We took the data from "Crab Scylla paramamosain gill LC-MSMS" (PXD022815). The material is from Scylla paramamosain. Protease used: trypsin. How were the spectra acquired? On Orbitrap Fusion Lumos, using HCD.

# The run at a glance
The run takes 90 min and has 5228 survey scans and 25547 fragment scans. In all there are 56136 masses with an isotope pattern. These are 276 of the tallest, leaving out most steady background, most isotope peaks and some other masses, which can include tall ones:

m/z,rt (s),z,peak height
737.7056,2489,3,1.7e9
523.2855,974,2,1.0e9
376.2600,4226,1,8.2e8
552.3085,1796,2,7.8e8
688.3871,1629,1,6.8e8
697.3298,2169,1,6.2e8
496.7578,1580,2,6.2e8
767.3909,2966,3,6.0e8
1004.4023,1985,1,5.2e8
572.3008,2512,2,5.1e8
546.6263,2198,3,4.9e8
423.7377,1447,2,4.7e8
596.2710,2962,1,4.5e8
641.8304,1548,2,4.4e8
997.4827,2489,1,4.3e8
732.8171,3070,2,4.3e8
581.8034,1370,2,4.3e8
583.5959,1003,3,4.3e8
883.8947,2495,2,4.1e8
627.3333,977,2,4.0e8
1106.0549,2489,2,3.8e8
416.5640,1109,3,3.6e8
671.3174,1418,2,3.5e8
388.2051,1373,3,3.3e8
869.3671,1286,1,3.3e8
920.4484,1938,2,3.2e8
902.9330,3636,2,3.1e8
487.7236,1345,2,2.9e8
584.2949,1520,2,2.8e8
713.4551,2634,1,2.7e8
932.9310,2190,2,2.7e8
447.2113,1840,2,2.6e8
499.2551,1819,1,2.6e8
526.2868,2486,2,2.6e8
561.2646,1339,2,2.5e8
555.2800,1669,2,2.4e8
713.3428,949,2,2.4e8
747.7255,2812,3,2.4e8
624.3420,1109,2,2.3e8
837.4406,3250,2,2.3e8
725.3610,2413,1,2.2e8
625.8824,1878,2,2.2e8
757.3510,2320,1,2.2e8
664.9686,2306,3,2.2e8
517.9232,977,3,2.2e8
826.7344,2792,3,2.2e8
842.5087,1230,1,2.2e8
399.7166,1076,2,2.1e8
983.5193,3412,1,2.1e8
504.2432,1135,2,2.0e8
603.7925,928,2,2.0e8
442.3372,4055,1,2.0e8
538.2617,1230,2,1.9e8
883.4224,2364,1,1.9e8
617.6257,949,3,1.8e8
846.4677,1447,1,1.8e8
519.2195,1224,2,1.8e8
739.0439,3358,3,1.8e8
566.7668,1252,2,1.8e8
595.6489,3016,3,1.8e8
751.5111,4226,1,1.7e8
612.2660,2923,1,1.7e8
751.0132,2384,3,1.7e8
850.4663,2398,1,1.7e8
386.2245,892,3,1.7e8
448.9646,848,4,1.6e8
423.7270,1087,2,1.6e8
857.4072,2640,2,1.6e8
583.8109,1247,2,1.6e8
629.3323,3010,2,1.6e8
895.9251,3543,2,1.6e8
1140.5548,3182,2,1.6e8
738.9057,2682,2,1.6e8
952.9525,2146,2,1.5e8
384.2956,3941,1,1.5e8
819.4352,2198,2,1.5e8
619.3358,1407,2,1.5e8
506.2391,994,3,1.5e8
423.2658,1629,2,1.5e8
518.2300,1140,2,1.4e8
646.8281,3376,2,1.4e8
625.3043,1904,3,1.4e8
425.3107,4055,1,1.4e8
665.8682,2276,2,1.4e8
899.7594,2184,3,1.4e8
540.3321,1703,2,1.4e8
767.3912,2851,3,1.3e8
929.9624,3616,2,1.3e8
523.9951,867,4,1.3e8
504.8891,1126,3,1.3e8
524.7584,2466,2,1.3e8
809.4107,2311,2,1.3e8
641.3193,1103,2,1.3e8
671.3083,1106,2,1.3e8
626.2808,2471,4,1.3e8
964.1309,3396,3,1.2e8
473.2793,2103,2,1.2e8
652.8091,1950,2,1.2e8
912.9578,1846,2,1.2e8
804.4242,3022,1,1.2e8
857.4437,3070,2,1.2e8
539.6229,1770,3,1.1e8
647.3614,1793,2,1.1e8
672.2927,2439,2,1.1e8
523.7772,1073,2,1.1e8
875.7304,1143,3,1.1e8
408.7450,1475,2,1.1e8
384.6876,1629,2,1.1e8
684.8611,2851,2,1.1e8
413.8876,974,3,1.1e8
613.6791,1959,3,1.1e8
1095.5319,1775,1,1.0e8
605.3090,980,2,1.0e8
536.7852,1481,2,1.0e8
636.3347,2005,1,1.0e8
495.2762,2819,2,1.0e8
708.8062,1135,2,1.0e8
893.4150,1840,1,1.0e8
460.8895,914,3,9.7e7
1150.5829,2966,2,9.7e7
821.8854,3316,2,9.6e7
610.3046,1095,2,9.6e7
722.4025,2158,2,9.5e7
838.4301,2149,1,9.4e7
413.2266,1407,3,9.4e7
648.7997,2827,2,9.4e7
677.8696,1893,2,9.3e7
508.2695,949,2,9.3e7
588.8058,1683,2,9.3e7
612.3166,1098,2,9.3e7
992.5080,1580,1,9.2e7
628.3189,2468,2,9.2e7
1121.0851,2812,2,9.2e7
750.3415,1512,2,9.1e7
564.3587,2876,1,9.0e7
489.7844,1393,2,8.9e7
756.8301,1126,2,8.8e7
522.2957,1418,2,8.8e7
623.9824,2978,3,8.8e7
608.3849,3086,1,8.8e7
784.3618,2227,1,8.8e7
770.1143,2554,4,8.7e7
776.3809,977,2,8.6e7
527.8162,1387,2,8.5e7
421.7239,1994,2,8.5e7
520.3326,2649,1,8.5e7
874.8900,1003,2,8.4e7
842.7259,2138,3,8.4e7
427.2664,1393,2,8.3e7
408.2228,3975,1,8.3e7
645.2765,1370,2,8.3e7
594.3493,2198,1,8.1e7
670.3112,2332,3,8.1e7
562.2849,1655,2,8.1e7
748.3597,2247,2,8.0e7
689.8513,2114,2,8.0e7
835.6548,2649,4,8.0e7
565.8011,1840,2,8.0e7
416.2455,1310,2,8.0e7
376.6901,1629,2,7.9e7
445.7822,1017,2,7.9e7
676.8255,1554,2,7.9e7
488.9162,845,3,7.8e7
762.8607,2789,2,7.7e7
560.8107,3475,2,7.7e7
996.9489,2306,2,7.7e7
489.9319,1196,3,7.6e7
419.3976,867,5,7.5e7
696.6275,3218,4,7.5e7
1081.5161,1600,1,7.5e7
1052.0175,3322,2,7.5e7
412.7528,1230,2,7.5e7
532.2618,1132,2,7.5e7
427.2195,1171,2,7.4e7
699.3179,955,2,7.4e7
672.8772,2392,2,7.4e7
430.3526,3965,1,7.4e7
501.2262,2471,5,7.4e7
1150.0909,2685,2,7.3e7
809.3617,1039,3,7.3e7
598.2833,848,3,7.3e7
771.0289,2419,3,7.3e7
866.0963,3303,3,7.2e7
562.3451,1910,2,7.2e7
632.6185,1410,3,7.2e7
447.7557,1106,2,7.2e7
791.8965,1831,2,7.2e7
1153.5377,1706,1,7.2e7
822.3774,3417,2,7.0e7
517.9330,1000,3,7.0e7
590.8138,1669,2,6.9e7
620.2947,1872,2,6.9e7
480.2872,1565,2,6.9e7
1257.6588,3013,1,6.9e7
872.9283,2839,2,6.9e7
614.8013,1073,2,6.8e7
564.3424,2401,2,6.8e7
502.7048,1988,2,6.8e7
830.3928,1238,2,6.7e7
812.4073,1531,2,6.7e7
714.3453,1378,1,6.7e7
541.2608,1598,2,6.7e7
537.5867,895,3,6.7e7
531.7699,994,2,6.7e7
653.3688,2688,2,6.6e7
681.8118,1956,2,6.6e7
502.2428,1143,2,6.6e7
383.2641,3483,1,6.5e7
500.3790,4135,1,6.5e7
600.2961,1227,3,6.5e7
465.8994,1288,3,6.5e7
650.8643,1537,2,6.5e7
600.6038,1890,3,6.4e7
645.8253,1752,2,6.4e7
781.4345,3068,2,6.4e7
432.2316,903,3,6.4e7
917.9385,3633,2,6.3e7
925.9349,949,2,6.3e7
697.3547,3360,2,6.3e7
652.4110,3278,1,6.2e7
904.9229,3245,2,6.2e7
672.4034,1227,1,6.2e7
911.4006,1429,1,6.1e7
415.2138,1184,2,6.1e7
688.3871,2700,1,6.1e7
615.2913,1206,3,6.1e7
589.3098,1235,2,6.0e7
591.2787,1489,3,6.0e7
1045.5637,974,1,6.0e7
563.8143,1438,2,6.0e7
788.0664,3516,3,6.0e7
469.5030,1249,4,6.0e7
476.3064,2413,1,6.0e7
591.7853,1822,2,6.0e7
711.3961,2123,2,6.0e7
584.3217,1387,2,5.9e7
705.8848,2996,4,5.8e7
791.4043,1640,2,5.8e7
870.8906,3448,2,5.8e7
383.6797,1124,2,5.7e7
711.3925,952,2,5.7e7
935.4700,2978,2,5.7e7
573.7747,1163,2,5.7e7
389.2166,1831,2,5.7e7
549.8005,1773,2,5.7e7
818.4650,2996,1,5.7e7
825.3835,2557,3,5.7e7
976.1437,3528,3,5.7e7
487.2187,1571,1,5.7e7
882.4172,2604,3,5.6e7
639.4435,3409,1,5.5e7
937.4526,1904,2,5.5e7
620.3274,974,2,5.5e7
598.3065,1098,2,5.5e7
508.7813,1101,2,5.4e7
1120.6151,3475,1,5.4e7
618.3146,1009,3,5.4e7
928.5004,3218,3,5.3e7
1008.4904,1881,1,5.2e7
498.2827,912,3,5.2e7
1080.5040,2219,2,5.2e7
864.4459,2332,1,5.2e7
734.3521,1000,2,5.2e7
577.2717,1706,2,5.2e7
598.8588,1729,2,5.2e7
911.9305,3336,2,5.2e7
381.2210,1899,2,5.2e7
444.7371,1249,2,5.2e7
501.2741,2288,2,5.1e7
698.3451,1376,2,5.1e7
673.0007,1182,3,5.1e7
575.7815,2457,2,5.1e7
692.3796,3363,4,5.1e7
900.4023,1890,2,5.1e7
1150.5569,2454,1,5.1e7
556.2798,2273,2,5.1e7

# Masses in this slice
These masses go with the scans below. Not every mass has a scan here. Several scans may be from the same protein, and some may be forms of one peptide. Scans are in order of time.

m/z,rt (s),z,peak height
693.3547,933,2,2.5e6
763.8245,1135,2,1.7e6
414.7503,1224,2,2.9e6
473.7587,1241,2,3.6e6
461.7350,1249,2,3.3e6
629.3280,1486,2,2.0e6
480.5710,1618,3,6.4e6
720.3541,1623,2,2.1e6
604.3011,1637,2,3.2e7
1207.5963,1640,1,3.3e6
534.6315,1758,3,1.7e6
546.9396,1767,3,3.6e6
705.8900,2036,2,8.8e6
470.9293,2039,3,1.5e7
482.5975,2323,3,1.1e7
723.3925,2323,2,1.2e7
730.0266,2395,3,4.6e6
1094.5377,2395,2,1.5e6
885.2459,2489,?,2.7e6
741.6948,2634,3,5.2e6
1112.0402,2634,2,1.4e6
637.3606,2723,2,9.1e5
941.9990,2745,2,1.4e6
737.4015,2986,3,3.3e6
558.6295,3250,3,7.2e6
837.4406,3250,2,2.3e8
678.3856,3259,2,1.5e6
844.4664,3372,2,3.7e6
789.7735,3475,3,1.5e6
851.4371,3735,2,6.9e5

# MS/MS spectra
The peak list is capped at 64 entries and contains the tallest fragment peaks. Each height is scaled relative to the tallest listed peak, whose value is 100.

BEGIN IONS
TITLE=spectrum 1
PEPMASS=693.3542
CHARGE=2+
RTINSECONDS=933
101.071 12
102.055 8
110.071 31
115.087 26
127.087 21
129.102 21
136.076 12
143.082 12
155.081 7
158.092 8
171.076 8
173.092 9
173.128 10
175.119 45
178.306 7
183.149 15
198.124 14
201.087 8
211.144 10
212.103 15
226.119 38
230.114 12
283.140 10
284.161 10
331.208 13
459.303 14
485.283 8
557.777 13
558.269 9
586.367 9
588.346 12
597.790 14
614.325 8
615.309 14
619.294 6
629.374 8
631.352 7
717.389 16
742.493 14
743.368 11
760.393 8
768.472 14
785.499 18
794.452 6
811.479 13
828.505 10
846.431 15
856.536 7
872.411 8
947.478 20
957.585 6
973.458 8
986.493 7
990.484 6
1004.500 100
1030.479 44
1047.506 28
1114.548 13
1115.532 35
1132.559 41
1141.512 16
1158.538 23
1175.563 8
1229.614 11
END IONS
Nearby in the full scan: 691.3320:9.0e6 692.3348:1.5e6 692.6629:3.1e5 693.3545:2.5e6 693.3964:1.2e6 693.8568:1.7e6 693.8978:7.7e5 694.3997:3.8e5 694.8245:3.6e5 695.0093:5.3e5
Fragment annotation: nothing assigned
Call: no reliable match

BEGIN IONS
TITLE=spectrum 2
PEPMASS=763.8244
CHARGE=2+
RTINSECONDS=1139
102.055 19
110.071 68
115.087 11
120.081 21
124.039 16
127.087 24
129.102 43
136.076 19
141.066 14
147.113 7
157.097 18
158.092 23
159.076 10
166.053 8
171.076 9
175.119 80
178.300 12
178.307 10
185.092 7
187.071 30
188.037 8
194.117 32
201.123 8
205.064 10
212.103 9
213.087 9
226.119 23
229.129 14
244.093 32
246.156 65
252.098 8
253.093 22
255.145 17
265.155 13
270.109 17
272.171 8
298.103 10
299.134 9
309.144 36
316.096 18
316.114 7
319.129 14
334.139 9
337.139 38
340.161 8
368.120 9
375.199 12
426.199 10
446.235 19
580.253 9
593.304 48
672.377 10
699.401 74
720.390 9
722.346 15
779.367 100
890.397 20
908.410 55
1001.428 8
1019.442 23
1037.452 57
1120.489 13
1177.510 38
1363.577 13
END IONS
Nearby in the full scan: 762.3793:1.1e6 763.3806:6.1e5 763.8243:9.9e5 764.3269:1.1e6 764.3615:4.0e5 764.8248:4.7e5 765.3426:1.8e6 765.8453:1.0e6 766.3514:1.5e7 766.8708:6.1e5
Fragment annotation: {"102.055": "Imm-E", "120.081": "Imm-F", "129.102": "a2", "157.097": "b2", "158.092": "y1-NH3", "159.076": "int(GE-CO)", "175.119": "y1", "187.071": "int(GE)", "205.064": "int(GM(+15.99))", "229.129": "y2-NH3", "244.093": "int(GEG)", "246.156": "y2", "298.103": "int(EEG-H2O)", "316.114": "int(EEG)", "334.139": "int(GEF)", "375.199": "y3", "426.199": "b5-CH4SO", "446.235": "y4", "593.304": "y5", "722.346": "y6", "779.367": "y7", "890.397": "y8-H2O", "908.410": "y8", "1019.442": "y9-H2O", "1037.452": "y9", "1120.489": "y10-CH4SO", "1177.510": "y11-CH4SO", "1363.577": "y13-CH4SO"}
Call: VGEGM(+15.99)EEGEFAEAR (very high)
Source protein: a variant or close relative of Tubulin alpha chain (O3P69_017423, A0AAW0TYU5)

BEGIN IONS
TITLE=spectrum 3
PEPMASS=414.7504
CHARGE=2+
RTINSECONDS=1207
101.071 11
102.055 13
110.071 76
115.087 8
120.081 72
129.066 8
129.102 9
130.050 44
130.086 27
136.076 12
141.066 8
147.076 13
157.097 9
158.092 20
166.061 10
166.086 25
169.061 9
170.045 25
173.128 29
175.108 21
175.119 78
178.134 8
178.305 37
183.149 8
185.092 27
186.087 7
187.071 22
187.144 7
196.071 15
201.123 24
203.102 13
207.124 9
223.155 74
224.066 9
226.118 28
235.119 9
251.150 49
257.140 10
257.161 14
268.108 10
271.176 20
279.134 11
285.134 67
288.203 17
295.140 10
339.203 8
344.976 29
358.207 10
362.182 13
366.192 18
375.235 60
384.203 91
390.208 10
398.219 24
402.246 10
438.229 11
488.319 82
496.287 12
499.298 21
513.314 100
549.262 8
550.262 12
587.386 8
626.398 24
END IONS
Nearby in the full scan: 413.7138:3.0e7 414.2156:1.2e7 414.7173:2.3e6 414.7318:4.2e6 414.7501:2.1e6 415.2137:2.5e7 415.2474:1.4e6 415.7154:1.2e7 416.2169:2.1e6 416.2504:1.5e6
Fragment annotation: {"101.071": "Imm-Q", "158.092": "y1-NH3", "175.108": "a2", "175.119": "y1", "185.092": "b2-H2O", "203.102": "b2", "257.161": "y4^2+", "271.176": "y2-NH3", "288.203": "y2", "339.203": "int(LPQ)", "496.287": "y4-NH3", "513.314": "y4", "626.398": "y5"}
Call: TTLPQIR (low)
Source protein: Formimidoyltransferase-cyclodeaminase (O3P69_009596, A0AAW0SUM1), if the peptide is right

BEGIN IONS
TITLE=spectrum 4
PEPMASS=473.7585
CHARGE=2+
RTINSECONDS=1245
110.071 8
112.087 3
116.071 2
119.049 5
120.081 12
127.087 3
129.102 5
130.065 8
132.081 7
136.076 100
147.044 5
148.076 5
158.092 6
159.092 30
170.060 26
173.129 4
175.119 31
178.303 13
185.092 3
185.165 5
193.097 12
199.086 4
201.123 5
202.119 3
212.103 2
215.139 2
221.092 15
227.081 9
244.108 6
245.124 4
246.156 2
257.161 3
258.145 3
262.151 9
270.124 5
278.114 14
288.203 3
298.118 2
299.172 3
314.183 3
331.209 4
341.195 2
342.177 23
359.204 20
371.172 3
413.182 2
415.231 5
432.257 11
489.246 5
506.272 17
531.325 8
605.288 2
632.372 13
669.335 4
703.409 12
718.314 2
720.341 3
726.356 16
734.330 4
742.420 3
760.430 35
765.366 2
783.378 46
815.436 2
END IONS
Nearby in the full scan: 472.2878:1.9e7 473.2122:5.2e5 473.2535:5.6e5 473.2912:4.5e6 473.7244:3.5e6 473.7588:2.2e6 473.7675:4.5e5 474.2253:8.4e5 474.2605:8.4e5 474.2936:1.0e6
Fragment annotation: {"112.087": "Imm-R-NH3", "158.092": "y1-NH3", "159.092": "Imm-W", "175.119": "y1", "244.108": "b2", "257.161": "y2-NH3", "258.145": "int(VTG)", "314.183": "y3-NH3", "331.209": "y3", "415.231": "y4-NH3", "432.257": "y4", "531.325": "y5", "632.372": "y6", "703.409": "y7", "742.420": "y8-H2O", "760.430": "y8"}
Call: WGATVTGVR (very high)
Source protein: Formimidoyltransferase-cyclodeaminase (O3P69_009596, A0AAW0SUM1)

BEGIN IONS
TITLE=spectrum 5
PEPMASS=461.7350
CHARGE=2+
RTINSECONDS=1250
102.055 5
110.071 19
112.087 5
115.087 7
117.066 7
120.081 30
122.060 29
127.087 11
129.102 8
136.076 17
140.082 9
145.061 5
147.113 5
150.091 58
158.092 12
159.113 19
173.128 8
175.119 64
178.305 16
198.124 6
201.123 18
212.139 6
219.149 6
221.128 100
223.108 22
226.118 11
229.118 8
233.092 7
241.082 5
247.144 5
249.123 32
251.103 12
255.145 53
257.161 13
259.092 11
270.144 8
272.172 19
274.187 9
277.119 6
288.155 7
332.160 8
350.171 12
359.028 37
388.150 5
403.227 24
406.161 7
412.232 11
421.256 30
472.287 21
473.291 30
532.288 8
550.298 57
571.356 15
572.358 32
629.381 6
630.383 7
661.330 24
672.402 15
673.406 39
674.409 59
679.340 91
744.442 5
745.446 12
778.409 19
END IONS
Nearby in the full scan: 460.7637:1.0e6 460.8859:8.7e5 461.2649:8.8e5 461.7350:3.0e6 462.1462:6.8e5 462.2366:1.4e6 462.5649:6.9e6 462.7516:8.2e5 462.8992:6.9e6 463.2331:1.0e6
Fragment annotation: {"102.055": "Imm-E", "112.087": "Imm-R-NH3", "117.066": "a2", "120.081": "Imm-F", "145.061": "b2", "158.092": "y1-NH3", "175.119": "y1", "226.118": "b3-H2O", "257.161": "y2-NH3", "274.187": "y2", "388.150": "int(EEF-H2O)", "406.161": "int(EEF)", "421.256": "y3", "532.288": "y4-H2O", "550.298": "y4", "661.330": "y5-H2O", "679.340": "y5", "778.409": "y6"}
Call: GSVEEFVR (very high)
Source protein: Formimidoyltransferase-cyclodeaminase (O3P69_009596, A0AAW0SUM1)

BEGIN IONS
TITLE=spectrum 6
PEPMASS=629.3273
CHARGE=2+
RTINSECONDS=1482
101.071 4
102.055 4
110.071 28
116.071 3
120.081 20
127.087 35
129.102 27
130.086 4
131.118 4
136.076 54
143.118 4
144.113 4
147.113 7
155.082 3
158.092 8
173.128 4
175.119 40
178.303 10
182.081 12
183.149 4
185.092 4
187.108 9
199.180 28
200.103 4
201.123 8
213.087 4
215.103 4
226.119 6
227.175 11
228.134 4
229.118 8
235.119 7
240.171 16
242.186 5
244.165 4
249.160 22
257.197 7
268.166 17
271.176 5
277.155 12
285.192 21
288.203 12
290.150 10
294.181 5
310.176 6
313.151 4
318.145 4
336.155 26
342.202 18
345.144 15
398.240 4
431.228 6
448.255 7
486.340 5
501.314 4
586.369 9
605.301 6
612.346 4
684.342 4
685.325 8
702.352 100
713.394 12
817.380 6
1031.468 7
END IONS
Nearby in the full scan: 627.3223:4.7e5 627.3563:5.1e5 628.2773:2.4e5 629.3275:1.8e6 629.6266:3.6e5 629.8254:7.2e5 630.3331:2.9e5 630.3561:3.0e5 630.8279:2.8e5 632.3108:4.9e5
Fragment annotation: {"158.092": "y1-NH3", "175.119": "y1", "199.180": "a2", "226.119": "int(PGA)", "227.175": "b2", "313.151": "int(PGAS)", "342.202": "b3", "605.301": "y6", "684.342": "y7-H2O", "685.325": "y7-NH3", "702.352": "y7", "817.380": "y8", "1031.468": "y10"}
Call: LLDVDPGASTNR (very high)
Source protein: Formimidoyltransferase-cyclodeaminase (O3P69_009596, A0AAW0SUM1)

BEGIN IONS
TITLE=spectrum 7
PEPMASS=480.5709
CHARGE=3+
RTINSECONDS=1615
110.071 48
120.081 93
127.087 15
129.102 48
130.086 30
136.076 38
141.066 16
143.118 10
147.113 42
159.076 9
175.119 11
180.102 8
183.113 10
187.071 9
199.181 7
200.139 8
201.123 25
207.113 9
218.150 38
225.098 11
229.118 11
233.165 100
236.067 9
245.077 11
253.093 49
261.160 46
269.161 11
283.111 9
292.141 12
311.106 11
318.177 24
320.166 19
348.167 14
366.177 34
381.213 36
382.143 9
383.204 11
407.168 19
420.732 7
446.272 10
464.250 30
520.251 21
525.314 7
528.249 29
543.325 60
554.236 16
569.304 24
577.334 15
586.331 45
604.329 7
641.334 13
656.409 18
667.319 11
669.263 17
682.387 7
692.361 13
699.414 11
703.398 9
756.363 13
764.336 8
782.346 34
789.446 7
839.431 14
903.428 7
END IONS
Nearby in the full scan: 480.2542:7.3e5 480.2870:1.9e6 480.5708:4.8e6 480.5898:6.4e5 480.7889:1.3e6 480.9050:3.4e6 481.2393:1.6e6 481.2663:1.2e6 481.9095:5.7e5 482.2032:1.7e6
Fragment annotation: {"110.071": "Imm-H", "120.081": "Imm-F", "129.102": "y1-H2O", "130.086": "y1-NH3", "136.076": "Imm-Y", "147.113": "y1", "201.123": "a2", "229.118": "b2", "261.160": "y2", "348.167": "b3-H2O", "366.177": "b3", "554.236": "y4-NH3", "641.334": "b5", "667.319": "y5-NH3", "756.363": "b6", "782.346": "y6-NH3"}
Call: LDHKFDLM(+15.99)YNK (very high)
Source protein: a variant or close relative of Tubulin alpha chain (O3P69_017423, A0AAW0TYU5)

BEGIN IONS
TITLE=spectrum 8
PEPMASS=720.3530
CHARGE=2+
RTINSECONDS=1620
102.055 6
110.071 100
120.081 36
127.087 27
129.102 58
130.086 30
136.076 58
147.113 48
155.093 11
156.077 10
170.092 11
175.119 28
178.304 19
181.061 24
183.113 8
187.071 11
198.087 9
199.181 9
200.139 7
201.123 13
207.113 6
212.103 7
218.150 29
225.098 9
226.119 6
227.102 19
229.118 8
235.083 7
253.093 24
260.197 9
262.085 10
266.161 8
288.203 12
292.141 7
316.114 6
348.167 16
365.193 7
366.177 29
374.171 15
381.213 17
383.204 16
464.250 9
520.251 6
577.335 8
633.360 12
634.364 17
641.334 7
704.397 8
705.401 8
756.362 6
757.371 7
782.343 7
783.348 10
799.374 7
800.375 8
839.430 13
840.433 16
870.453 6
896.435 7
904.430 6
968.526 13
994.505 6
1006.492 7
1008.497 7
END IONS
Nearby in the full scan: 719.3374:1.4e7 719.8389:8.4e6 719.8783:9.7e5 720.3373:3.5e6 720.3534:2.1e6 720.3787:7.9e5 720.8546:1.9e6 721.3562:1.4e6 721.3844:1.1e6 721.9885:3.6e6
Same neutral mass as scan 7, in a different charge state and at about the same time. Recurring here: scan 7's b2, b3, b5, b6 and y1.
Fragment annotation: {"110.071": "Imm-H", "120.081": "Imm-F", "129.102": "y1-H2O", "130.086": "y1-NH3", "136.076": "Imm-Y", "147.113": "y1", "201.123": "a2", "229.118": "b2", "348.167": "b3-H2O", "366.177": "b3", "641.334": "b5", "756.362": "b6", "782.343": "y6-NH3", "799.374": "y6"}
Call: LDHKFDLM(+15.99)YNK (high)
Source protein: a variant or close relative of Tubulin alpha chain (O3P69_017423, A0AAW0TYU5)

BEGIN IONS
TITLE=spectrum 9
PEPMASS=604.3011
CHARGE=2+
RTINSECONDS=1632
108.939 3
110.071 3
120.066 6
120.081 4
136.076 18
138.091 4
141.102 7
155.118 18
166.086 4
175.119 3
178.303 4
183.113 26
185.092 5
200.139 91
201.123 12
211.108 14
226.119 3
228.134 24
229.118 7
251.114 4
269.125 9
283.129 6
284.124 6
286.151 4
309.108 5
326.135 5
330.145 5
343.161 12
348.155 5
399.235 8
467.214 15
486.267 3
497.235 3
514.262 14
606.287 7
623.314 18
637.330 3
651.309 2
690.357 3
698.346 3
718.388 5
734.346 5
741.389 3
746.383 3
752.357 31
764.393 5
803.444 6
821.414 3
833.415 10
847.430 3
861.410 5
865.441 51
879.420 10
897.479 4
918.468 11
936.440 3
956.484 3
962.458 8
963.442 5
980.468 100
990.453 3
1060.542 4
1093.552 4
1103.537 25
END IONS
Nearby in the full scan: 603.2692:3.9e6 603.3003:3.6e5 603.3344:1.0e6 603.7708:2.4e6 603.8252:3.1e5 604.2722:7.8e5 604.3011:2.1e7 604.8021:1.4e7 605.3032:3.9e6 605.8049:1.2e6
Fragment annotation: {"120.066": "y1", "136.076": "Imm-Y", "185.092": "int(PS)", "200.139": "a2", "201.123": "int(LD-CO)", "211.108": "b2-NH3", "228.134": "b2", "229.118": "int(LD)", "283.129": "y2", "286.151": "int(ER)", "326.135": "b3-NH3", "330.145": "int(PSY-H2O)", "343.161": "b3", "348.155": "int(PSY)", "399.235": "int(IER)", "467.214": "y4", "514.262": "int(DIER)", "606.287": "y5-NH3", "623.314": "y5", "734.346": "y6-H2O", "741.389": "b6", "752.357": "y6", "821.414": "b7-NH3", "847.430": "y7-H2O", "865.441": "y7", "962.458": "y8-H2O", "963.442": "y8-NH3", "980.468": "y8", "1093.552": "y9"}
Call: NLDIERPSYT (very high)
Source protein: a variant or close relative of Tubulin alpha chain (O3P69_017423, A0AAW0TYU5)

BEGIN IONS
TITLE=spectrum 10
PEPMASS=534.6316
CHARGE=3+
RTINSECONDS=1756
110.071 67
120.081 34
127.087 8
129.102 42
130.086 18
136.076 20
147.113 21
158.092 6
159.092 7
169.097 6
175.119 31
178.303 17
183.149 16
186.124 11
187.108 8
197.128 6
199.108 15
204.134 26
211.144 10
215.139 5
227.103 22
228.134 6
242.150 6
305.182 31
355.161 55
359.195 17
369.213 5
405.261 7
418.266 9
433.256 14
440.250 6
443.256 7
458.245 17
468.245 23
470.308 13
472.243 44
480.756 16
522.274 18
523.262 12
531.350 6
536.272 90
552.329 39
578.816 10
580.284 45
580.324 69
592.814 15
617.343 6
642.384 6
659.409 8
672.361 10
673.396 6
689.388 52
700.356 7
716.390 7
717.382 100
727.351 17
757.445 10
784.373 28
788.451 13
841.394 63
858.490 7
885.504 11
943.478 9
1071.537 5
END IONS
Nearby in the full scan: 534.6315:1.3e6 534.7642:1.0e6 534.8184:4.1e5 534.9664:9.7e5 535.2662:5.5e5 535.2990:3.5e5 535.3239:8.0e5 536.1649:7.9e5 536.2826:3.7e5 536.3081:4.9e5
Fragment annotation: {"110.071": "Imm-H", "120.081": "Imm-F", "129.102": "y1-H2O", "130.086": "y1-NH3", "136.076": "Imm-Y", "147.113": "y1", "186.124": "y2-H2O", "187.108": "y2-NH3", "197.128": "int(IT-H2O)", "199.108": "int(PE-CO)", "204.134": "y2", "215.139": "int(IT)", "227.103": "int(PE)", "242.150": "int(QL)", "305.182": "y3", "355.161": "int(PEQ)", "359.195": "b5^2+", "405.261": "a3", "418.266": "y4", "433.256": "b3", "443.256": "y8^2+", "468.245": "int(PEQL)", "472.243": "b7^2+", "531.350": "y5", "536.272": "b8^2+", "552.329": "a4", "580.324": "b4", "592.814": "b9^2+", "642.384": "y6-NH3", "659.409": "y6", "689.388": "a5", "700.356": "b5-NH3", "717.382": "b5", "788.451": "y7", "885.504": "y8", "943.478": "b7", "1071.537": "b8"}
Call: RYLFHPEQLITGK (very high)
Source protein: Tubulin alpha chain (O3P69_017423, A0AAW0TYU5)

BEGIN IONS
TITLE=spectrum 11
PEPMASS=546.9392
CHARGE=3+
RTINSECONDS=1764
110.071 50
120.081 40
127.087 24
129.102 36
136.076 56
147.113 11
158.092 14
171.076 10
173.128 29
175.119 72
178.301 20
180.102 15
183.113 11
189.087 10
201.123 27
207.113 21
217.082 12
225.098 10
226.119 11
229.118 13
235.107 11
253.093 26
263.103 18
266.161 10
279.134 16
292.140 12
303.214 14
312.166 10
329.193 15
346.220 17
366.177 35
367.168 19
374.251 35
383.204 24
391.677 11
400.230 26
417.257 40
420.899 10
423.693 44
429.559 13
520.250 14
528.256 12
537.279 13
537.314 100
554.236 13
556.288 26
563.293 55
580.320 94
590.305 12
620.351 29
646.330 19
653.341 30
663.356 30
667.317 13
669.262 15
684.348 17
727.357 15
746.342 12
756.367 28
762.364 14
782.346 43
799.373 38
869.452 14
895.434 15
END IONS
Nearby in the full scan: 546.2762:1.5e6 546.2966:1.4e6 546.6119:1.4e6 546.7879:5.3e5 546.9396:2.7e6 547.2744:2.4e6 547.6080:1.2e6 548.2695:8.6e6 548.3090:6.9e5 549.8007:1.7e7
Fragment annotation: {"110.071": "Imm-H", "120.081": "Imm-F", "136.076": "Imm-Y", "158.092": "y1-NH3", "175.119": "y1", "201.123": "a2", "225.098": "int(DH-CO)", "229.118": "b2", "235.107": "int(FD-CO)", "253.093": "int(DH)", "263.103": "int(FD)", "303.214": "y2", "366.177": "b3", "391.677": "b6-NH3^2+", "400.230": "y3-NH3", "417.257": "y3", "520.250": "b4-NH3", "537.279": "b4", "563.293": "y4-NH3", "580.320": "y4", "663.356": "y5-CH4SO", "667.317": "b5-NH3", "684.348": "b5", "727.357": "y5", "782.346": "b6-NH3", "799.373": "b6", "895.434": "b7-NH3"}
Call: LDHK(+43.01)FDLM(+15.99)YNKR (high)
Source protein: a variant or close relative of Tubulin alpha chain (O3P69_017423, A0AAW0TYU5)

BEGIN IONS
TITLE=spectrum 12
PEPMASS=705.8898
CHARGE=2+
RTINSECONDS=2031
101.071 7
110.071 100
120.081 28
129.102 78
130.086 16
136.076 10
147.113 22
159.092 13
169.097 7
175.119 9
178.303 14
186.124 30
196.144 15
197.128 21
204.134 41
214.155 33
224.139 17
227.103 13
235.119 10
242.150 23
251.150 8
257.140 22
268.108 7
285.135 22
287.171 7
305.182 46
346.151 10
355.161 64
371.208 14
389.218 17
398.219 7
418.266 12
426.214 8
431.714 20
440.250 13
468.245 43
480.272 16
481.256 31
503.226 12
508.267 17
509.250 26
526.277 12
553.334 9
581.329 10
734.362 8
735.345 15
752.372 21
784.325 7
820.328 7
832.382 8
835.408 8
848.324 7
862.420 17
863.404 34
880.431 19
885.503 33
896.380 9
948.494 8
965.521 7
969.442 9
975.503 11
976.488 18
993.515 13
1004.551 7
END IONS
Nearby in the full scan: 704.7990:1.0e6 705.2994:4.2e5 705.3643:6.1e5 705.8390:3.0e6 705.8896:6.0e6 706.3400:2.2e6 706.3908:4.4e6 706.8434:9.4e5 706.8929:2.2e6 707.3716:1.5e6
Fragment annotation: {"101.071": "a1", "110.071": "Imm-H", "120.081": "Imm-F", "129.102": "y1-H2O", "130.086": "y1-NH3", "147.113": "y1", "186.124": "y2-H2O", "204.134": "y2", "214.155": "a2", "224.139": "b2-H2O", "227.103": "int(PE)", "235.119": "int(HP)", "242.150": "b2", "257.140": "int(FH-CO)", "285.135": "int(FH)", "287.171": "y3-H2O", "305.182": "y3", "355.161": "int(PEQ)", "371.208": "b3-H2O", "389.218": "b3", "398.219": "int(LFH)", "418.266": "y4", "431.714": "b7-H2O^2+", "468.245": "int(PEQL)", "508.267": "b4-H2O", "509.250": "b4-NH3", "526.277": "b4", "581.329": "int(PEQLI)", "734.362": "b6-H2O", "735.345": "b6-NH3", "752.372": "b6", "862.420": "b7-H2O", "863.404": "b7-NH3", "880.431": "b7", "885.503": "y8", "965.521": "a8", "975.503": "b8-H2O", "976.488": "b8-NH3", "993.515": "b8", "1004.551": "y9-H2O"}
Call: QLFHPEQLITGK (very high)
Source protein: a variant or close relative of Tubulin alpha chain (O3P69_017423, A0AAW0TYU5)

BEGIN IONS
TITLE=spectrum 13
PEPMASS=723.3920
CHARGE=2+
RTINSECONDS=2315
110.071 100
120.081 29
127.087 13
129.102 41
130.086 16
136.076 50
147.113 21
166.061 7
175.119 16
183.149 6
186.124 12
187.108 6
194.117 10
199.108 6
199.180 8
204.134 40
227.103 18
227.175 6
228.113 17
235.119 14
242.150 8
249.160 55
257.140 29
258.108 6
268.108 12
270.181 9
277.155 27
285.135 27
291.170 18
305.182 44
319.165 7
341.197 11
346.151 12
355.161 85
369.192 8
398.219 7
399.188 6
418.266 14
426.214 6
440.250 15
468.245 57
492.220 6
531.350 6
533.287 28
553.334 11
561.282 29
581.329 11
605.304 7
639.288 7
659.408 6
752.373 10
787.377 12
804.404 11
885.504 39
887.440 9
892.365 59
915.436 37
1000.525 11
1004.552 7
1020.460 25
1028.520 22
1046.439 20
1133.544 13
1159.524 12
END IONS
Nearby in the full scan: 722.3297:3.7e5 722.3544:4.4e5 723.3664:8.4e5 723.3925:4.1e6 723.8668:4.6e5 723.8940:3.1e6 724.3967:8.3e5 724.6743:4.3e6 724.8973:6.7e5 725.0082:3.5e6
Relative to scan 10, the neutral mass is about 156.10 Da lighter. Recurring here: scan 10's y1, y2, y3, y4, y5, y6 and y8. Shifted by that mass: that scan's b3 to 277.155 (b2 here), b5 to 561.282 (b4 here), b7 to 787.377 (b6 here), b8 to 915.436 (b7 here).
Fragment annotation: {"110.071": "Imm-H", "120.081": "Imm-F", "129.102": "y1-H2O", "130.086": "y1-NH3", "136.076": "Imm-Y", "147.113": "y1", "186.124": "y2-H2O", "187.108": "y2-NH3", "199.108": "int(PE-CO)", "199.180": "int(LI-CO)", "204.134": "y2", "227.103": "int(PE)", "227.175": "int(LI)", "235.119": "int(HP)", "242.150": "int(QL)", "249.160": "a2", "257.140": "int(FH-CO)", "258.108": "int(EQ)", "277.155": "b2", "285.135": "int(FH)", "305.182": "y3", "355.161": "int(PEQ)", "398.219": "int(LFH)", "418.266": "y4", "468.245": "int(PEQL)", "492.220": "int(HPEQ)", "531.350": "y5", "533.287": "a4", "561.282": "b4", "581.329": "int(PEQLI)", "659.408": "y6", "787.377": "b6", "885.504": "y8", "887.440": "a7", "915.436": "b7", "1000.525": "a8", "1004.552": "y9-H2O", "1028.520": "b8"}
Call: YLFHPEQLITGK (very high)
Source protein: Tubulin alpha chain (O3P69_017423, A0AAW0TYU5)

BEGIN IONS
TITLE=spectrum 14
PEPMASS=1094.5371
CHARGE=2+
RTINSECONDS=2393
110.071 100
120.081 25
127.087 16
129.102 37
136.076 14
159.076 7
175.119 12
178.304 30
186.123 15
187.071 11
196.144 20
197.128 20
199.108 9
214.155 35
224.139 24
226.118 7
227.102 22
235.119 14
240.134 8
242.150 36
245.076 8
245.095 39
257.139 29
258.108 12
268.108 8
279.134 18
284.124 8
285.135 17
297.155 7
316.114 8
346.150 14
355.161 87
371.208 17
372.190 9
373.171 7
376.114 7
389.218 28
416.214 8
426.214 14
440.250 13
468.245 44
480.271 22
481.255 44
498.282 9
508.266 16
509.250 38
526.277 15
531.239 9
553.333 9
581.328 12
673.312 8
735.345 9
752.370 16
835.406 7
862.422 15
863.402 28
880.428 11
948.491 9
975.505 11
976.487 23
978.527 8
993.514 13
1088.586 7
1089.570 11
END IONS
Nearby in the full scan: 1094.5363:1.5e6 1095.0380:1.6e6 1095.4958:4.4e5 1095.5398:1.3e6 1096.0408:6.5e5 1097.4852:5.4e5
Relative to scan 12, the neutral mass is about 777.29 Da heavier. Shared peaks include that scan's b2, b3, b4, b6, b7 and b8.
Fragment annotation: {"110.071": "Imm-H", "120.081": "Imm-F", "136.076": "Imm-Y", "159.076": "int(TG)", "186.123": "int(GK)", "187.071": "int(DA)", "199.108": "int(PE-CO)", "214.155": "a2", "224.139": "b2-H2O", "227.102": "int(PE)", "235.119": "int(HP)", "242.150": "b2", "245.076": "int(ED)", "257.139": "int(FH-CO)", "258.108": "int(EQ)", "285.135": "int(FH)", "316.114": "int(EDA)", "355.161": "int(PEQ)", "371.208": "b3-H2O", "372.190": "b3-NH3", "373.171": "int(KED)", "389.218": "b3", "416.214": "int(TGKE)", "468.245": "int(PEQL)", "498.282": "a4", "508.266": "b4-H2O", "509.250": "b4-NH3", "526.277": "b4", "581.328": "int(PEQLI)", "735.345": "b6-NH3", "752.370": "b6", "862.422": "b7-H2O", "863.402": "b7-NH3", "880.428": "b7", "975.505": "b8-H2O", "976.487": "b8-NH3", "993.514": "b8", "1088.586": "b9-H2O", "1089.570": "b9-NH3"}
Call: QLFHPEQLITGKEDAANNY (high)
Source protein: a variant or close relative of Tubulin alpha chain (O3P69_017423, A0AAW0TYU5)

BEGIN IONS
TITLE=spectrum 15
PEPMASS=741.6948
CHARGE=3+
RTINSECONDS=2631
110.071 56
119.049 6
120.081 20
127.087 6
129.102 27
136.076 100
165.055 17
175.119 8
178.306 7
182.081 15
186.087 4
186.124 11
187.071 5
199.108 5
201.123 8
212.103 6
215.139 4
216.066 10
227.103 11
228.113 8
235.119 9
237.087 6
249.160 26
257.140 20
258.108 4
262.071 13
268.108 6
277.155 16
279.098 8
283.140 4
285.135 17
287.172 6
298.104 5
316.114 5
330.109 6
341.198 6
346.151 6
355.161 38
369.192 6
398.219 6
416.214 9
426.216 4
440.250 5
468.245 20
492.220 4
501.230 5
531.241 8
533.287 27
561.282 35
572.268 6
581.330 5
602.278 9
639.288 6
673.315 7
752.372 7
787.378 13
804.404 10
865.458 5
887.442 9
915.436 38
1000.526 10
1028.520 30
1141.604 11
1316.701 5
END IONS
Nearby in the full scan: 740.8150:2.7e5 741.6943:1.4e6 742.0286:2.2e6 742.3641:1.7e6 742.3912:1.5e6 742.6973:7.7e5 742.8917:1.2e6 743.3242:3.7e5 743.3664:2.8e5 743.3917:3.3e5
Relative to scan 13, this peptide measures about 777.29 Da heavier. The peaks in common include that scan's b2, b4, b6, b7 and b8.
Fragment annotation: {"110.071": "Imm-H", "120.081": "Imm-F", "136.076": "Imm-Y", "182.081": "y1", "186.087": "int(AN)", "186.124": "int(GK)", "187.071": "int(DA)", "199.108": "int(PE-CO)", "215.139": "int(IT)", "227.103": "int(PE)", "235.119": "int(HP)", "249.160": "a2", "257.140": "int(FH-CO)", "258.108": "int(EQ)", "277.155": "b2", "279.098": "y2-NH3", "285.135": "int(FH)", "287.172": "int(TGK)", "298.104": "int(EDA-H2O)", "316.114": "int(EDA)", "355.161": "int(PEQ)", "398.219": "int(LFH)", "416.214": "int(TGKE)", "468.245": "int(PEQL)", "492.220": "int(HPEQ)", "533.287": "a4", "561.282": "b4", "581.330": "int(PEQLI)", "787.378": "b6", "887.442": "a7", "915.436": "b7", "1000.526": "a8", "1028.520": "b8", "1141.604": "b9"}
Call: YLFHPEQLITGKEDAANNY (high)
Source protein: Tubulin alpha chain (O3P69_017423, A0AAW0TYU5)

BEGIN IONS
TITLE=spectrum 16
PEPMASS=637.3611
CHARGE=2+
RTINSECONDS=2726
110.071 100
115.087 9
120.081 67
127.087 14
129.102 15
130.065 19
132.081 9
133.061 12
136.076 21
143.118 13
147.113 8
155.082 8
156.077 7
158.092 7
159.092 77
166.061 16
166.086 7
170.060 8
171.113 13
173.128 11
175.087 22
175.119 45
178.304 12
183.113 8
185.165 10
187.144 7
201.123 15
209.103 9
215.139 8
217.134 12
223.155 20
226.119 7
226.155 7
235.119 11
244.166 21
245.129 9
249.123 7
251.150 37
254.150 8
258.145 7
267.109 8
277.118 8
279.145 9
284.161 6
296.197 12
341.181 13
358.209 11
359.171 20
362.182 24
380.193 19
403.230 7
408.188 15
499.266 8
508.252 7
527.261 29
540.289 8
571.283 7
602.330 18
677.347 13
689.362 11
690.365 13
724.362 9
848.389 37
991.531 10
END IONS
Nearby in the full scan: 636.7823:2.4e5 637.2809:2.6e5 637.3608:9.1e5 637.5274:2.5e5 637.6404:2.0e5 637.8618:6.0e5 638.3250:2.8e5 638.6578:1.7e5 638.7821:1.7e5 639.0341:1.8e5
Fragment annotation: {"120.081": "Imm-F", "129.102": "y1-H2O", "143.118": "a2", "147.113": "y1", "171.113": "b2", "226.155": "y2-H2O", "244.166": "y2", "341.181": "y3-NH3", "358.209": "y3", "602.330": "y5", "689.362": "y6"}
Call: LGLSTLSPFNPK (high)
Source protein: Formimidoyltransferase-cyclodeaminase (O3P69_009596, A0AAW0SUM1)

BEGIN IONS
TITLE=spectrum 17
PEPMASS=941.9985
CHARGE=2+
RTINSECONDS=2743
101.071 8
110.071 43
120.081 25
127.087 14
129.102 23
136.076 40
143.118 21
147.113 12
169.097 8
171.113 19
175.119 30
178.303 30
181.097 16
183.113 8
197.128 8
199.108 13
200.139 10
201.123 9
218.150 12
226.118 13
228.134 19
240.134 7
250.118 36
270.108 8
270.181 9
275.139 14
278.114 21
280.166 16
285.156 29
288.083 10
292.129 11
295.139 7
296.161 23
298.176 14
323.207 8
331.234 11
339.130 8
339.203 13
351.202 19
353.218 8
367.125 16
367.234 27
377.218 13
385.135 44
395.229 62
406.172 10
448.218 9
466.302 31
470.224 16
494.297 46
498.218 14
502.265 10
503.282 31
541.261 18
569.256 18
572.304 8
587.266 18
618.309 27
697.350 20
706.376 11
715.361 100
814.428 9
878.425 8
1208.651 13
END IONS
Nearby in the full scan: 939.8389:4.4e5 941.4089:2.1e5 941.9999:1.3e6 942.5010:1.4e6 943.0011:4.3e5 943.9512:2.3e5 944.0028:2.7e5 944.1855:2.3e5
Fragment annotation: {"101.071": "Imm-Q", "129.102": "a2", "136.076": "Imm-Y", "147.113": "y1", "200.139": "y2-H2O", "201.123": "y2-NH3", "218.150": "y2", "270.108": "int(PN(+0.98)G)", "270.181": "b3", "280.166": "int(PTV-H2O)", "285.156": "int(GIN)", "288.083": "int(N(+0.98)GD)", "296.161": "int(PPT)", "298.176": "int(PTV)", "331.234": "y3", "385.135": "int(PN(+0.98)GD)", "395.229": "int(PPTV)", "406.172": "int(NYQ)", "448.218": "int(GINY)", "494.297": "int(PPTVV)", "498.218": "int(PN(+0.98)GDL)", "503.282": "y5", "569.256": "int(PN(+0.98)GDLA)", "618.309": "y6", "697.350": "y7-H2O", "715.361": "y7", "814.428": "y8", "1208.651": "y12"}
Call: VGINYQPPTVVPN(+0.98)GDLAK (very high)
Source protein: a variant or close relative of Tubulin alpha chain (O3P69_017423, A0AAW0TYU5)

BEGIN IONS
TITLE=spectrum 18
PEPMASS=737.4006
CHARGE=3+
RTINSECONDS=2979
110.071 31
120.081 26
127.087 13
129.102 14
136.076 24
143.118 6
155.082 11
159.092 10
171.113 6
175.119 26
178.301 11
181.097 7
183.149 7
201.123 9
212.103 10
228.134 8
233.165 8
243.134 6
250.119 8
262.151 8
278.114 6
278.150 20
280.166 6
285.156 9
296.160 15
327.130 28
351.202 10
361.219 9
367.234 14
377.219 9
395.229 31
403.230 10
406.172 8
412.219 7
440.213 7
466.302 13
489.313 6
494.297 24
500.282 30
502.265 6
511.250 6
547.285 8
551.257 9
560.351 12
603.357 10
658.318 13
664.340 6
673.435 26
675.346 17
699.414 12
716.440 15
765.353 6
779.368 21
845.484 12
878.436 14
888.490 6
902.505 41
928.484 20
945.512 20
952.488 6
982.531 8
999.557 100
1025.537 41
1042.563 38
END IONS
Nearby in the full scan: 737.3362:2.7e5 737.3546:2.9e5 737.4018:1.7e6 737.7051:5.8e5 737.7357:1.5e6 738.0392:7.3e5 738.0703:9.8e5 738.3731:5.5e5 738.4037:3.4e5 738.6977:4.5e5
Fragment annotation: nothing assigned
Call: no confident match

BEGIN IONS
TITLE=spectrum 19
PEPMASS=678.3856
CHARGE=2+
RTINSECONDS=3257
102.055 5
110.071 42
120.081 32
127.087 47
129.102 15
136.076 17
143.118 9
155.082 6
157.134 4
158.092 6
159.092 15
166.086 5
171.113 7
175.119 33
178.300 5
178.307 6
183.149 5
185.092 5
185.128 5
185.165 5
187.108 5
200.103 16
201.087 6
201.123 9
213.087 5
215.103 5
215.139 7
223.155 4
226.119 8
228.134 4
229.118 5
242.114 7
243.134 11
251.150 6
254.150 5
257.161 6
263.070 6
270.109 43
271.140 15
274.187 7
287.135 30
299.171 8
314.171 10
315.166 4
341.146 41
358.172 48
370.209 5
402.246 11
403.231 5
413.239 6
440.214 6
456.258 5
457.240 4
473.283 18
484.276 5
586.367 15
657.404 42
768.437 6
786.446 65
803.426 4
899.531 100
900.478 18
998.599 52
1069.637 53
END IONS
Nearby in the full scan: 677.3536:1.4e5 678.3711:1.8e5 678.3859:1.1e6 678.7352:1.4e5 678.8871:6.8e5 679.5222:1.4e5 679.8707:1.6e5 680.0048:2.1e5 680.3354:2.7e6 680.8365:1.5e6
Fragment annotation: {"102.055": "Imm-E", "143.118": "int(AV-CO)", "157.134": "int(AI-CO)", "158.092": "y1-NH3", "171.113": "int(AV)", "175.119": "y1", "185.128": "int(AI)", "200.103": "int(AGA)", "201.087": "int(EA)", "215.139": "int(IE-CO)", "228.134": "int(GAV)", "243.134": "int(IE)", "257.161": "y2-NH3", "270.109": "b2-NH3", "274.187": "y2", "287.135": "b2", "299.171": "int(AGAV)", "314.171": "int(IEA)", "341.146": "b3-NH3", "358.172": "b3", "402.246": "y4", "413.239": "int(AVIE)", "440.214": "b4-NH3", "456.258": "y5-NH3", "457.240": "b4", "473.283": "y5", "586.367": "y6", "657.404": "y7", "768.437": "y8-H2O", "786.446": "y8", "899.531": "y9", "998.599": "y10", "1069.637": "y11"}
Call: DK(+43.01)AVIEAIAGAVR (moderate) or (+43.01)-DKAVIEAIAGAVR (very low)
The doubt is over which residue is modified.
Source protein: Formimidoyltransferase-cyclodeaminase (O3P69_009596, A0AAW0SUM1)

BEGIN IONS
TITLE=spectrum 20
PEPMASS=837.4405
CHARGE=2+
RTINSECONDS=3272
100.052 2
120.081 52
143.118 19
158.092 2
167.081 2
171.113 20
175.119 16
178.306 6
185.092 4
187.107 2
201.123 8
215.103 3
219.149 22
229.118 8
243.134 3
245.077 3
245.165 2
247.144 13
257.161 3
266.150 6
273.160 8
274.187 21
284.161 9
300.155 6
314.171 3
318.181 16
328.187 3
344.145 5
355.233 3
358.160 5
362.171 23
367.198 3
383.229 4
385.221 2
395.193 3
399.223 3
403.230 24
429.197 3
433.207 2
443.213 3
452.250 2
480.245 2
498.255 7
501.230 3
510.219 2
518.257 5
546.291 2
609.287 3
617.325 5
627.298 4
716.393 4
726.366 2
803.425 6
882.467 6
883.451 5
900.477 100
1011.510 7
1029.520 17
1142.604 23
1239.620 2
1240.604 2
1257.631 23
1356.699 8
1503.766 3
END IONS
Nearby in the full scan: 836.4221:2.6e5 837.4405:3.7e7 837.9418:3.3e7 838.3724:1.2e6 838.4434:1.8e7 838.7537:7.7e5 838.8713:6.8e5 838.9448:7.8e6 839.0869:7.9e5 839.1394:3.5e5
Fragment annotation: {"120.081": "Imm-F", "143.118": "a2", "158.092": "y1-NH3", "167.081": "int(PS-H2O)", "171.113": "b2", "175.119": "y1", "185.092": "int(PS)", "187.107": "int(SV)", "201.123": "int(DL-CO)", "215.103": "int(VD)", "219.149": "int(VF-CO)", "229.118": "int(DL)", "243.134": "int(LE)", "245.077": "int(DE)", "247.144": "int(VF)", "257.161": "y2-NH3", "266.150": "int(PSV-H2O)", "274.187": "y2", "284.161": "int(PSV)", "314.171": "int(VVD)", "318.181": "b3", "328.187": "int(VDL)", "344.145": "int(VDE)", "358.160": "int(DLE)", "362.171": "int(FVD)", "383.229": "int(PSVV)", "385.221": "y3-H2O", "403.230": "y3", "443.213": "int(VVDE)", "498.255": "int(PSVVD)", "501.230": "y4-NH3", "518.257": "y4", "617.325": "y5", "627.298": "int(PSVVDE)", "716.393": "y6", "803.425": "y7", "882.467": "y8-H2O", "883.451": "y8-NH3", "900.477": "y8", "1011.510": "y9-H2O", "1029.520": "y9", "1142.604": "y10", "1239.620": "y11-H2O", "1240.604": "y11-NH3", "1257.631": "y11", "1356.699": "y12", "1503.766": "y13"}
Call: AVFVDLEPSVVDEVR (very high)
Source protein: Tubulin alpha chain (O3P69_017423, A0AAW0TYU5)

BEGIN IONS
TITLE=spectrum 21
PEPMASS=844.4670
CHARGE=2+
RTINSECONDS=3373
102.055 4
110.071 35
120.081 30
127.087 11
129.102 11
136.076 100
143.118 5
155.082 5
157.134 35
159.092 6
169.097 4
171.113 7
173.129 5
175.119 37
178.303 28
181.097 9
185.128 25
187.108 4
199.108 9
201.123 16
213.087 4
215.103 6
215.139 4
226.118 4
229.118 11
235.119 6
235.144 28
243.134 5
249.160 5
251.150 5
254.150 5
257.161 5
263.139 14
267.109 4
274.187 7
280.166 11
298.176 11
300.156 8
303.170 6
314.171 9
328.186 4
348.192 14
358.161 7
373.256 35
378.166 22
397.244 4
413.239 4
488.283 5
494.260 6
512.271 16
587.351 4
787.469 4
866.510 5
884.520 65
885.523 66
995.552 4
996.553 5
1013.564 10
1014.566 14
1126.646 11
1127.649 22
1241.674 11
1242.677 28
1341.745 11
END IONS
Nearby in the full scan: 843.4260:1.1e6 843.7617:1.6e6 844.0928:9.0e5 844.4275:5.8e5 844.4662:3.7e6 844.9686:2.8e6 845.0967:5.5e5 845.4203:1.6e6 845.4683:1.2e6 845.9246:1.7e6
Fragment annotation: {"102.055": "Imm-E", "136.076": "Imm-Y", "157.134": "a2", "171.113": "int(PT-CO)", "173.129": "int(TV-CO)", "175.119": "y1", "181.097": "int(PT-H2O)", "185.128": "b2", "187.108": "int(VD-CO)", "199.108": "int(PT)", "201.123": "int(TV)", "215.103": "int(VD)", "215.139": "int(LE-CO)", "229.118": "int(DL)", "235.144": "int(YV-CO)", "243.134": "int(LE)", "257.161": "y2-NH3", "263.139": "int(YV)", "274.187": "y2", "280.166": "int(PTV-H2O)", "298.176": "int(PTV)", "314.171": "int(VVD)", "328.186": "int(VDL)", "348.192": "b3", "358.161": "int(DLE)", "373.256": "y3", "378.166": "int(YVD)", "397.244": "int(PTVV)", "413.239": "int(VVDV)", "488.283": "y4", "512.271": "int(PTVVD)", "587.351": "y5", "787.469": "y7", "866.510": "y8-H2O", "884.520": "y8", "885.523": "y8 M+1", "995.552": "y9-H2O", "996.553": "y9-H2O M+1", "1013.564": "y9", "1126.646": "y10", "1241.674": "y11"}
Call: AIYVDLEPTVVDVVR (very high)
Source protein: a variant or close relative of Tubulin alpha chain (O3P69_017423, A0AAW0TYU5)

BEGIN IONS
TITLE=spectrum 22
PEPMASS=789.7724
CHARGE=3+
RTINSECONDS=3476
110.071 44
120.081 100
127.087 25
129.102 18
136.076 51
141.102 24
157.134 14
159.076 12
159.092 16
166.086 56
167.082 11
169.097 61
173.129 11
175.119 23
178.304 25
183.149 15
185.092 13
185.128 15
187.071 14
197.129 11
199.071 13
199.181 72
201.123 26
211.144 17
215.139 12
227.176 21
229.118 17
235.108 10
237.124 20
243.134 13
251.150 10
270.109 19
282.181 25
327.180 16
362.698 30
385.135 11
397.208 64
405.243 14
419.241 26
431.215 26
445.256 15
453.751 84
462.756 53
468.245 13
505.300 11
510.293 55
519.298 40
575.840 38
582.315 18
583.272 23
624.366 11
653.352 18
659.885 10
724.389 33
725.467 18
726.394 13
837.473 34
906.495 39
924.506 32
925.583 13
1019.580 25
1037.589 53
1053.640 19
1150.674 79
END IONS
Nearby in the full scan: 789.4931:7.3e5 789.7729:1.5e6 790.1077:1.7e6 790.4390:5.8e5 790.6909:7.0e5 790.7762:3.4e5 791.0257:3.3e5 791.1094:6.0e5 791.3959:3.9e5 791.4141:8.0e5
Fragment annotation: {"110.071": "Imm-H", "120.081": "Imm-F", "166.086": "y1", "199.181": "a2", "227.176": "b2", "237.124": "y2", "282.181": "int(LPA)", "397.208": "int(PAID)", "445.256": "int(PPLH)", "468.245": "int(PAIDA)", "575.840": "b11^2+", "582.315": "int(PPLHH)", "583.272": "int(PAIDAD)", "653.352": "int(PPLHHA)", "1150.674": "b11"}
Call: LIPPLHHAAISLLPAIDADTAAF (low) or LIPPLHHAASILLPAIDADTAAF (very low)
The peaks leave doubt about the order of one residue pair.
Source protein: Formimidoyltransferase-cyclodeaminase (O3P69_009596, A0AAW0SUM1), if the peptide is right

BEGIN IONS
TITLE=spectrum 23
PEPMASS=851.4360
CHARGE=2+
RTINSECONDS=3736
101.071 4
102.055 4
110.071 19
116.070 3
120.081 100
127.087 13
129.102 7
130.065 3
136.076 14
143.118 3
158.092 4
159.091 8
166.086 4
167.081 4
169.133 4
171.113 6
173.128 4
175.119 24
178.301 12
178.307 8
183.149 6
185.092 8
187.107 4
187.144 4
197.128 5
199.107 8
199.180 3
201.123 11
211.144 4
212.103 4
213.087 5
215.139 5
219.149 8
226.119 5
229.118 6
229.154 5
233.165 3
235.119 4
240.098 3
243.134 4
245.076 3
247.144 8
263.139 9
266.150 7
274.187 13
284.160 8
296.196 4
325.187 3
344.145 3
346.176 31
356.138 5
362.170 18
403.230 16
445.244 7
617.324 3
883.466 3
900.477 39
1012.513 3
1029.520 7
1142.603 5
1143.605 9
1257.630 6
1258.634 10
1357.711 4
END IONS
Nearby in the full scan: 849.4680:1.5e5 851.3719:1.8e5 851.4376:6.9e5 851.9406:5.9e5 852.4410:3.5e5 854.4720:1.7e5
Compared with scan 20, this peptide measures about 27.99 Da heavier. Shared peaks include that scan's y1, y2, y3, y5, y8, y9, y10 and y11. Shifted by that mass: scan 20's b2 to 199.107, b3 to 346.176.
Fragment annotation: {"102.055": "Imm-E", "120.081": "Imm-F", "158.092": "y1-NH3", "167.081": "int(PS-H2O)", "171.113": "a2", "175.119": "y1", "185.092": "int(PS)", "187.107": "int(SV)", "199.107": "b2", "201.123": "int(DL-CO)", "215.139": "int(LE-CO)", "219.149": "int(VF-CO)", "229.118": "int(DL)", "243.134": "int(LE)", "245.076": "int(DE)", "247.144": "int(VF)", "266.150": "int(PSV-H2O)", "274.187": "y2", "284.160": "int(PSV)", "344.145": "int(VDE)", "346.176": "b3", "362.170": "int(FVD)", "403.230": "y3", "445.244": "b4", "617.324": "y5", "900.477": "y8", "1029.520": "y9", "1142.603": "y10", "1257.630": "y11"}
Call: (+27.99)-AVFVDLEPSVVDEVR (high)
Source protein: Tubulin alpha chain (O3P69_017423, A0AAW0TYU5)

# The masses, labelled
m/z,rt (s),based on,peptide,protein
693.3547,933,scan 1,unlabelled,-
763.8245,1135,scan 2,VGEGM(+15.99)EEGEFAEAR,a variant or close relative of Tubulin alpha chain (A0AAW0TYU5)
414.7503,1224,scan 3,TTLPQIR (only a guess),"Formimidoyltransferase-cyclodeaminase (A0AAW0SUM1), if the peptide is right"
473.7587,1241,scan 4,WGATVTGVR,Formimidoyltransferase-cyclodeaminase (A0AAW0SUM1)
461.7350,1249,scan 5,GSVEEFVR,Formimidoyltransferase-cyclodeaminase (A0AAW0SUM1)
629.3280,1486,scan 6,LLDVDPGASTNR,Formimidoyltransferase-cyclodeaminase (A0AAW0SUM1)
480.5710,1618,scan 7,LDHKFDLM(+15.99)YNK,a variant or close relative of Tubulin alpha chain (A0AAW0TYU5)
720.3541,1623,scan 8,LDHKFDLM(+15.99)YNK,a variant or close relative of Tubulin alpha chain (A0AAW0TYU5)
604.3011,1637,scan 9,NLDIERPSYT,a variant or close relative of Tubulin alpha chain (A0AAW0TYU5)
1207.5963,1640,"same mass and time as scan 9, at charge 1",NLDIERPSYT,a variant or close relative of Tubulin alpha chain (A0AAW0TYU5)
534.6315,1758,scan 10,RYLFHPEQLITGK,Tubulin alpha chain (A0AAW0TYU5)
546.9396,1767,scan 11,LDHK(+43.01)FDLM(+15.99)YNKR,a variant or close relative of Tubulin alpha chain (A0AAW0TYU5)
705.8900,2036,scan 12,QLFHPEQLITGK,a variant or close relative of Tubulin alpha chain (A0AAW0TYU5)
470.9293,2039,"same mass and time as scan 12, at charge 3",QLFHPEQLITGK,a variant or close relative of Tubulin alpha chain (A0AAW0TYU5)
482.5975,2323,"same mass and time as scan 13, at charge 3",YLFHPEQLITGK,Tubulin alpha chain (A0AAW0TYU5)
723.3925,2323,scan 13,YLFHPEQLITGK,Tubulin alpha chain (A0AAW0TYU5)
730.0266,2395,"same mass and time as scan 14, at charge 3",QLFHPEQLITGKEDAANNY,a variant or close relative of Tubulin alpha chain (A0AAW0TYU5)
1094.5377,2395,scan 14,QLFHPEQLITGKEDAANNY,a variant or close relative of Tubulin alpha chain (A0AAW0TYU5)
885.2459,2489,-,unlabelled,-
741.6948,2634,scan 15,YLFHPEQLITGKEDAANNY,Tubulin alpha chain (A0AAW0TYU5)
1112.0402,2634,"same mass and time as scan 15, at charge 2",YLFHPEQLITGKEDAANNY,Tubulin alpha chain (A0AAW0TYU5)
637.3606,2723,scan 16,LGLSTLSPFNPK,Formimidoyltransferase-cyclodeaminase (A0AAW0SUM1)
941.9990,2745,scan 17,VGINYQPPTVVPN(+0.98)GDLAK,a variant or close relative of Tubulin alpha chain (A0AAW0TYU5)
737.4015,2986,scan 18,unlabelled,-
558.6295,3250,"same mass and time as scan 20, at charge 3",AVFVDLEPSVVDEVR,Tubulin alpha chain (A0AAW0TYU5)
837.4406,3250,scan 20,AVFVDLEPSVVDEVR,Tubulin alpha chain (A0AAW0TYU5)
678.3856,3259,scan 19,DK(+43.01)AVIEAIAGAVR (site uncertain),Formimidoyltransferase-cyclodeaminase (A0AAW0SUM1)
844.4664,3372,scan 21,AIYVDLEPTVVDVVR,a variant or close relative of Tubulin alpha chain (A0AAW0TYU5)
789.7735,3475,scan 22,LIPPLHHAAISLLPAIDADTAAF (only a guess),"Formimidoyltransferase-cyclodeaminase (A0AAW0SUM1), if the peptide is right"
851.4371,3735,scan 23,(+27.99)-AVFVDLEPSVVDEVR,Tubulin alpha chain (A0AAW0TYU5)

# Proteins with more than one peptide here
- Scans 2, 7, 8, 9, 10, 11, 12, 13, 14, 15, 17, 20, 21 and 23: 12 peptides of Tubulin alpha chain (O3P69_017423, A0AAW0TYU5) or of its close relatives.
- Scans 4, 5, 6, 16 and 19: 5 peptides of Formimidoyltransferase-cyclodeaminase (O3P69_009596, A0AAW0SUM1). These scans cover residues 16-28, 35-46, 171-179, 307-318 and 338-345 of its 541 residues. Scans 3 and 22 may belong here too.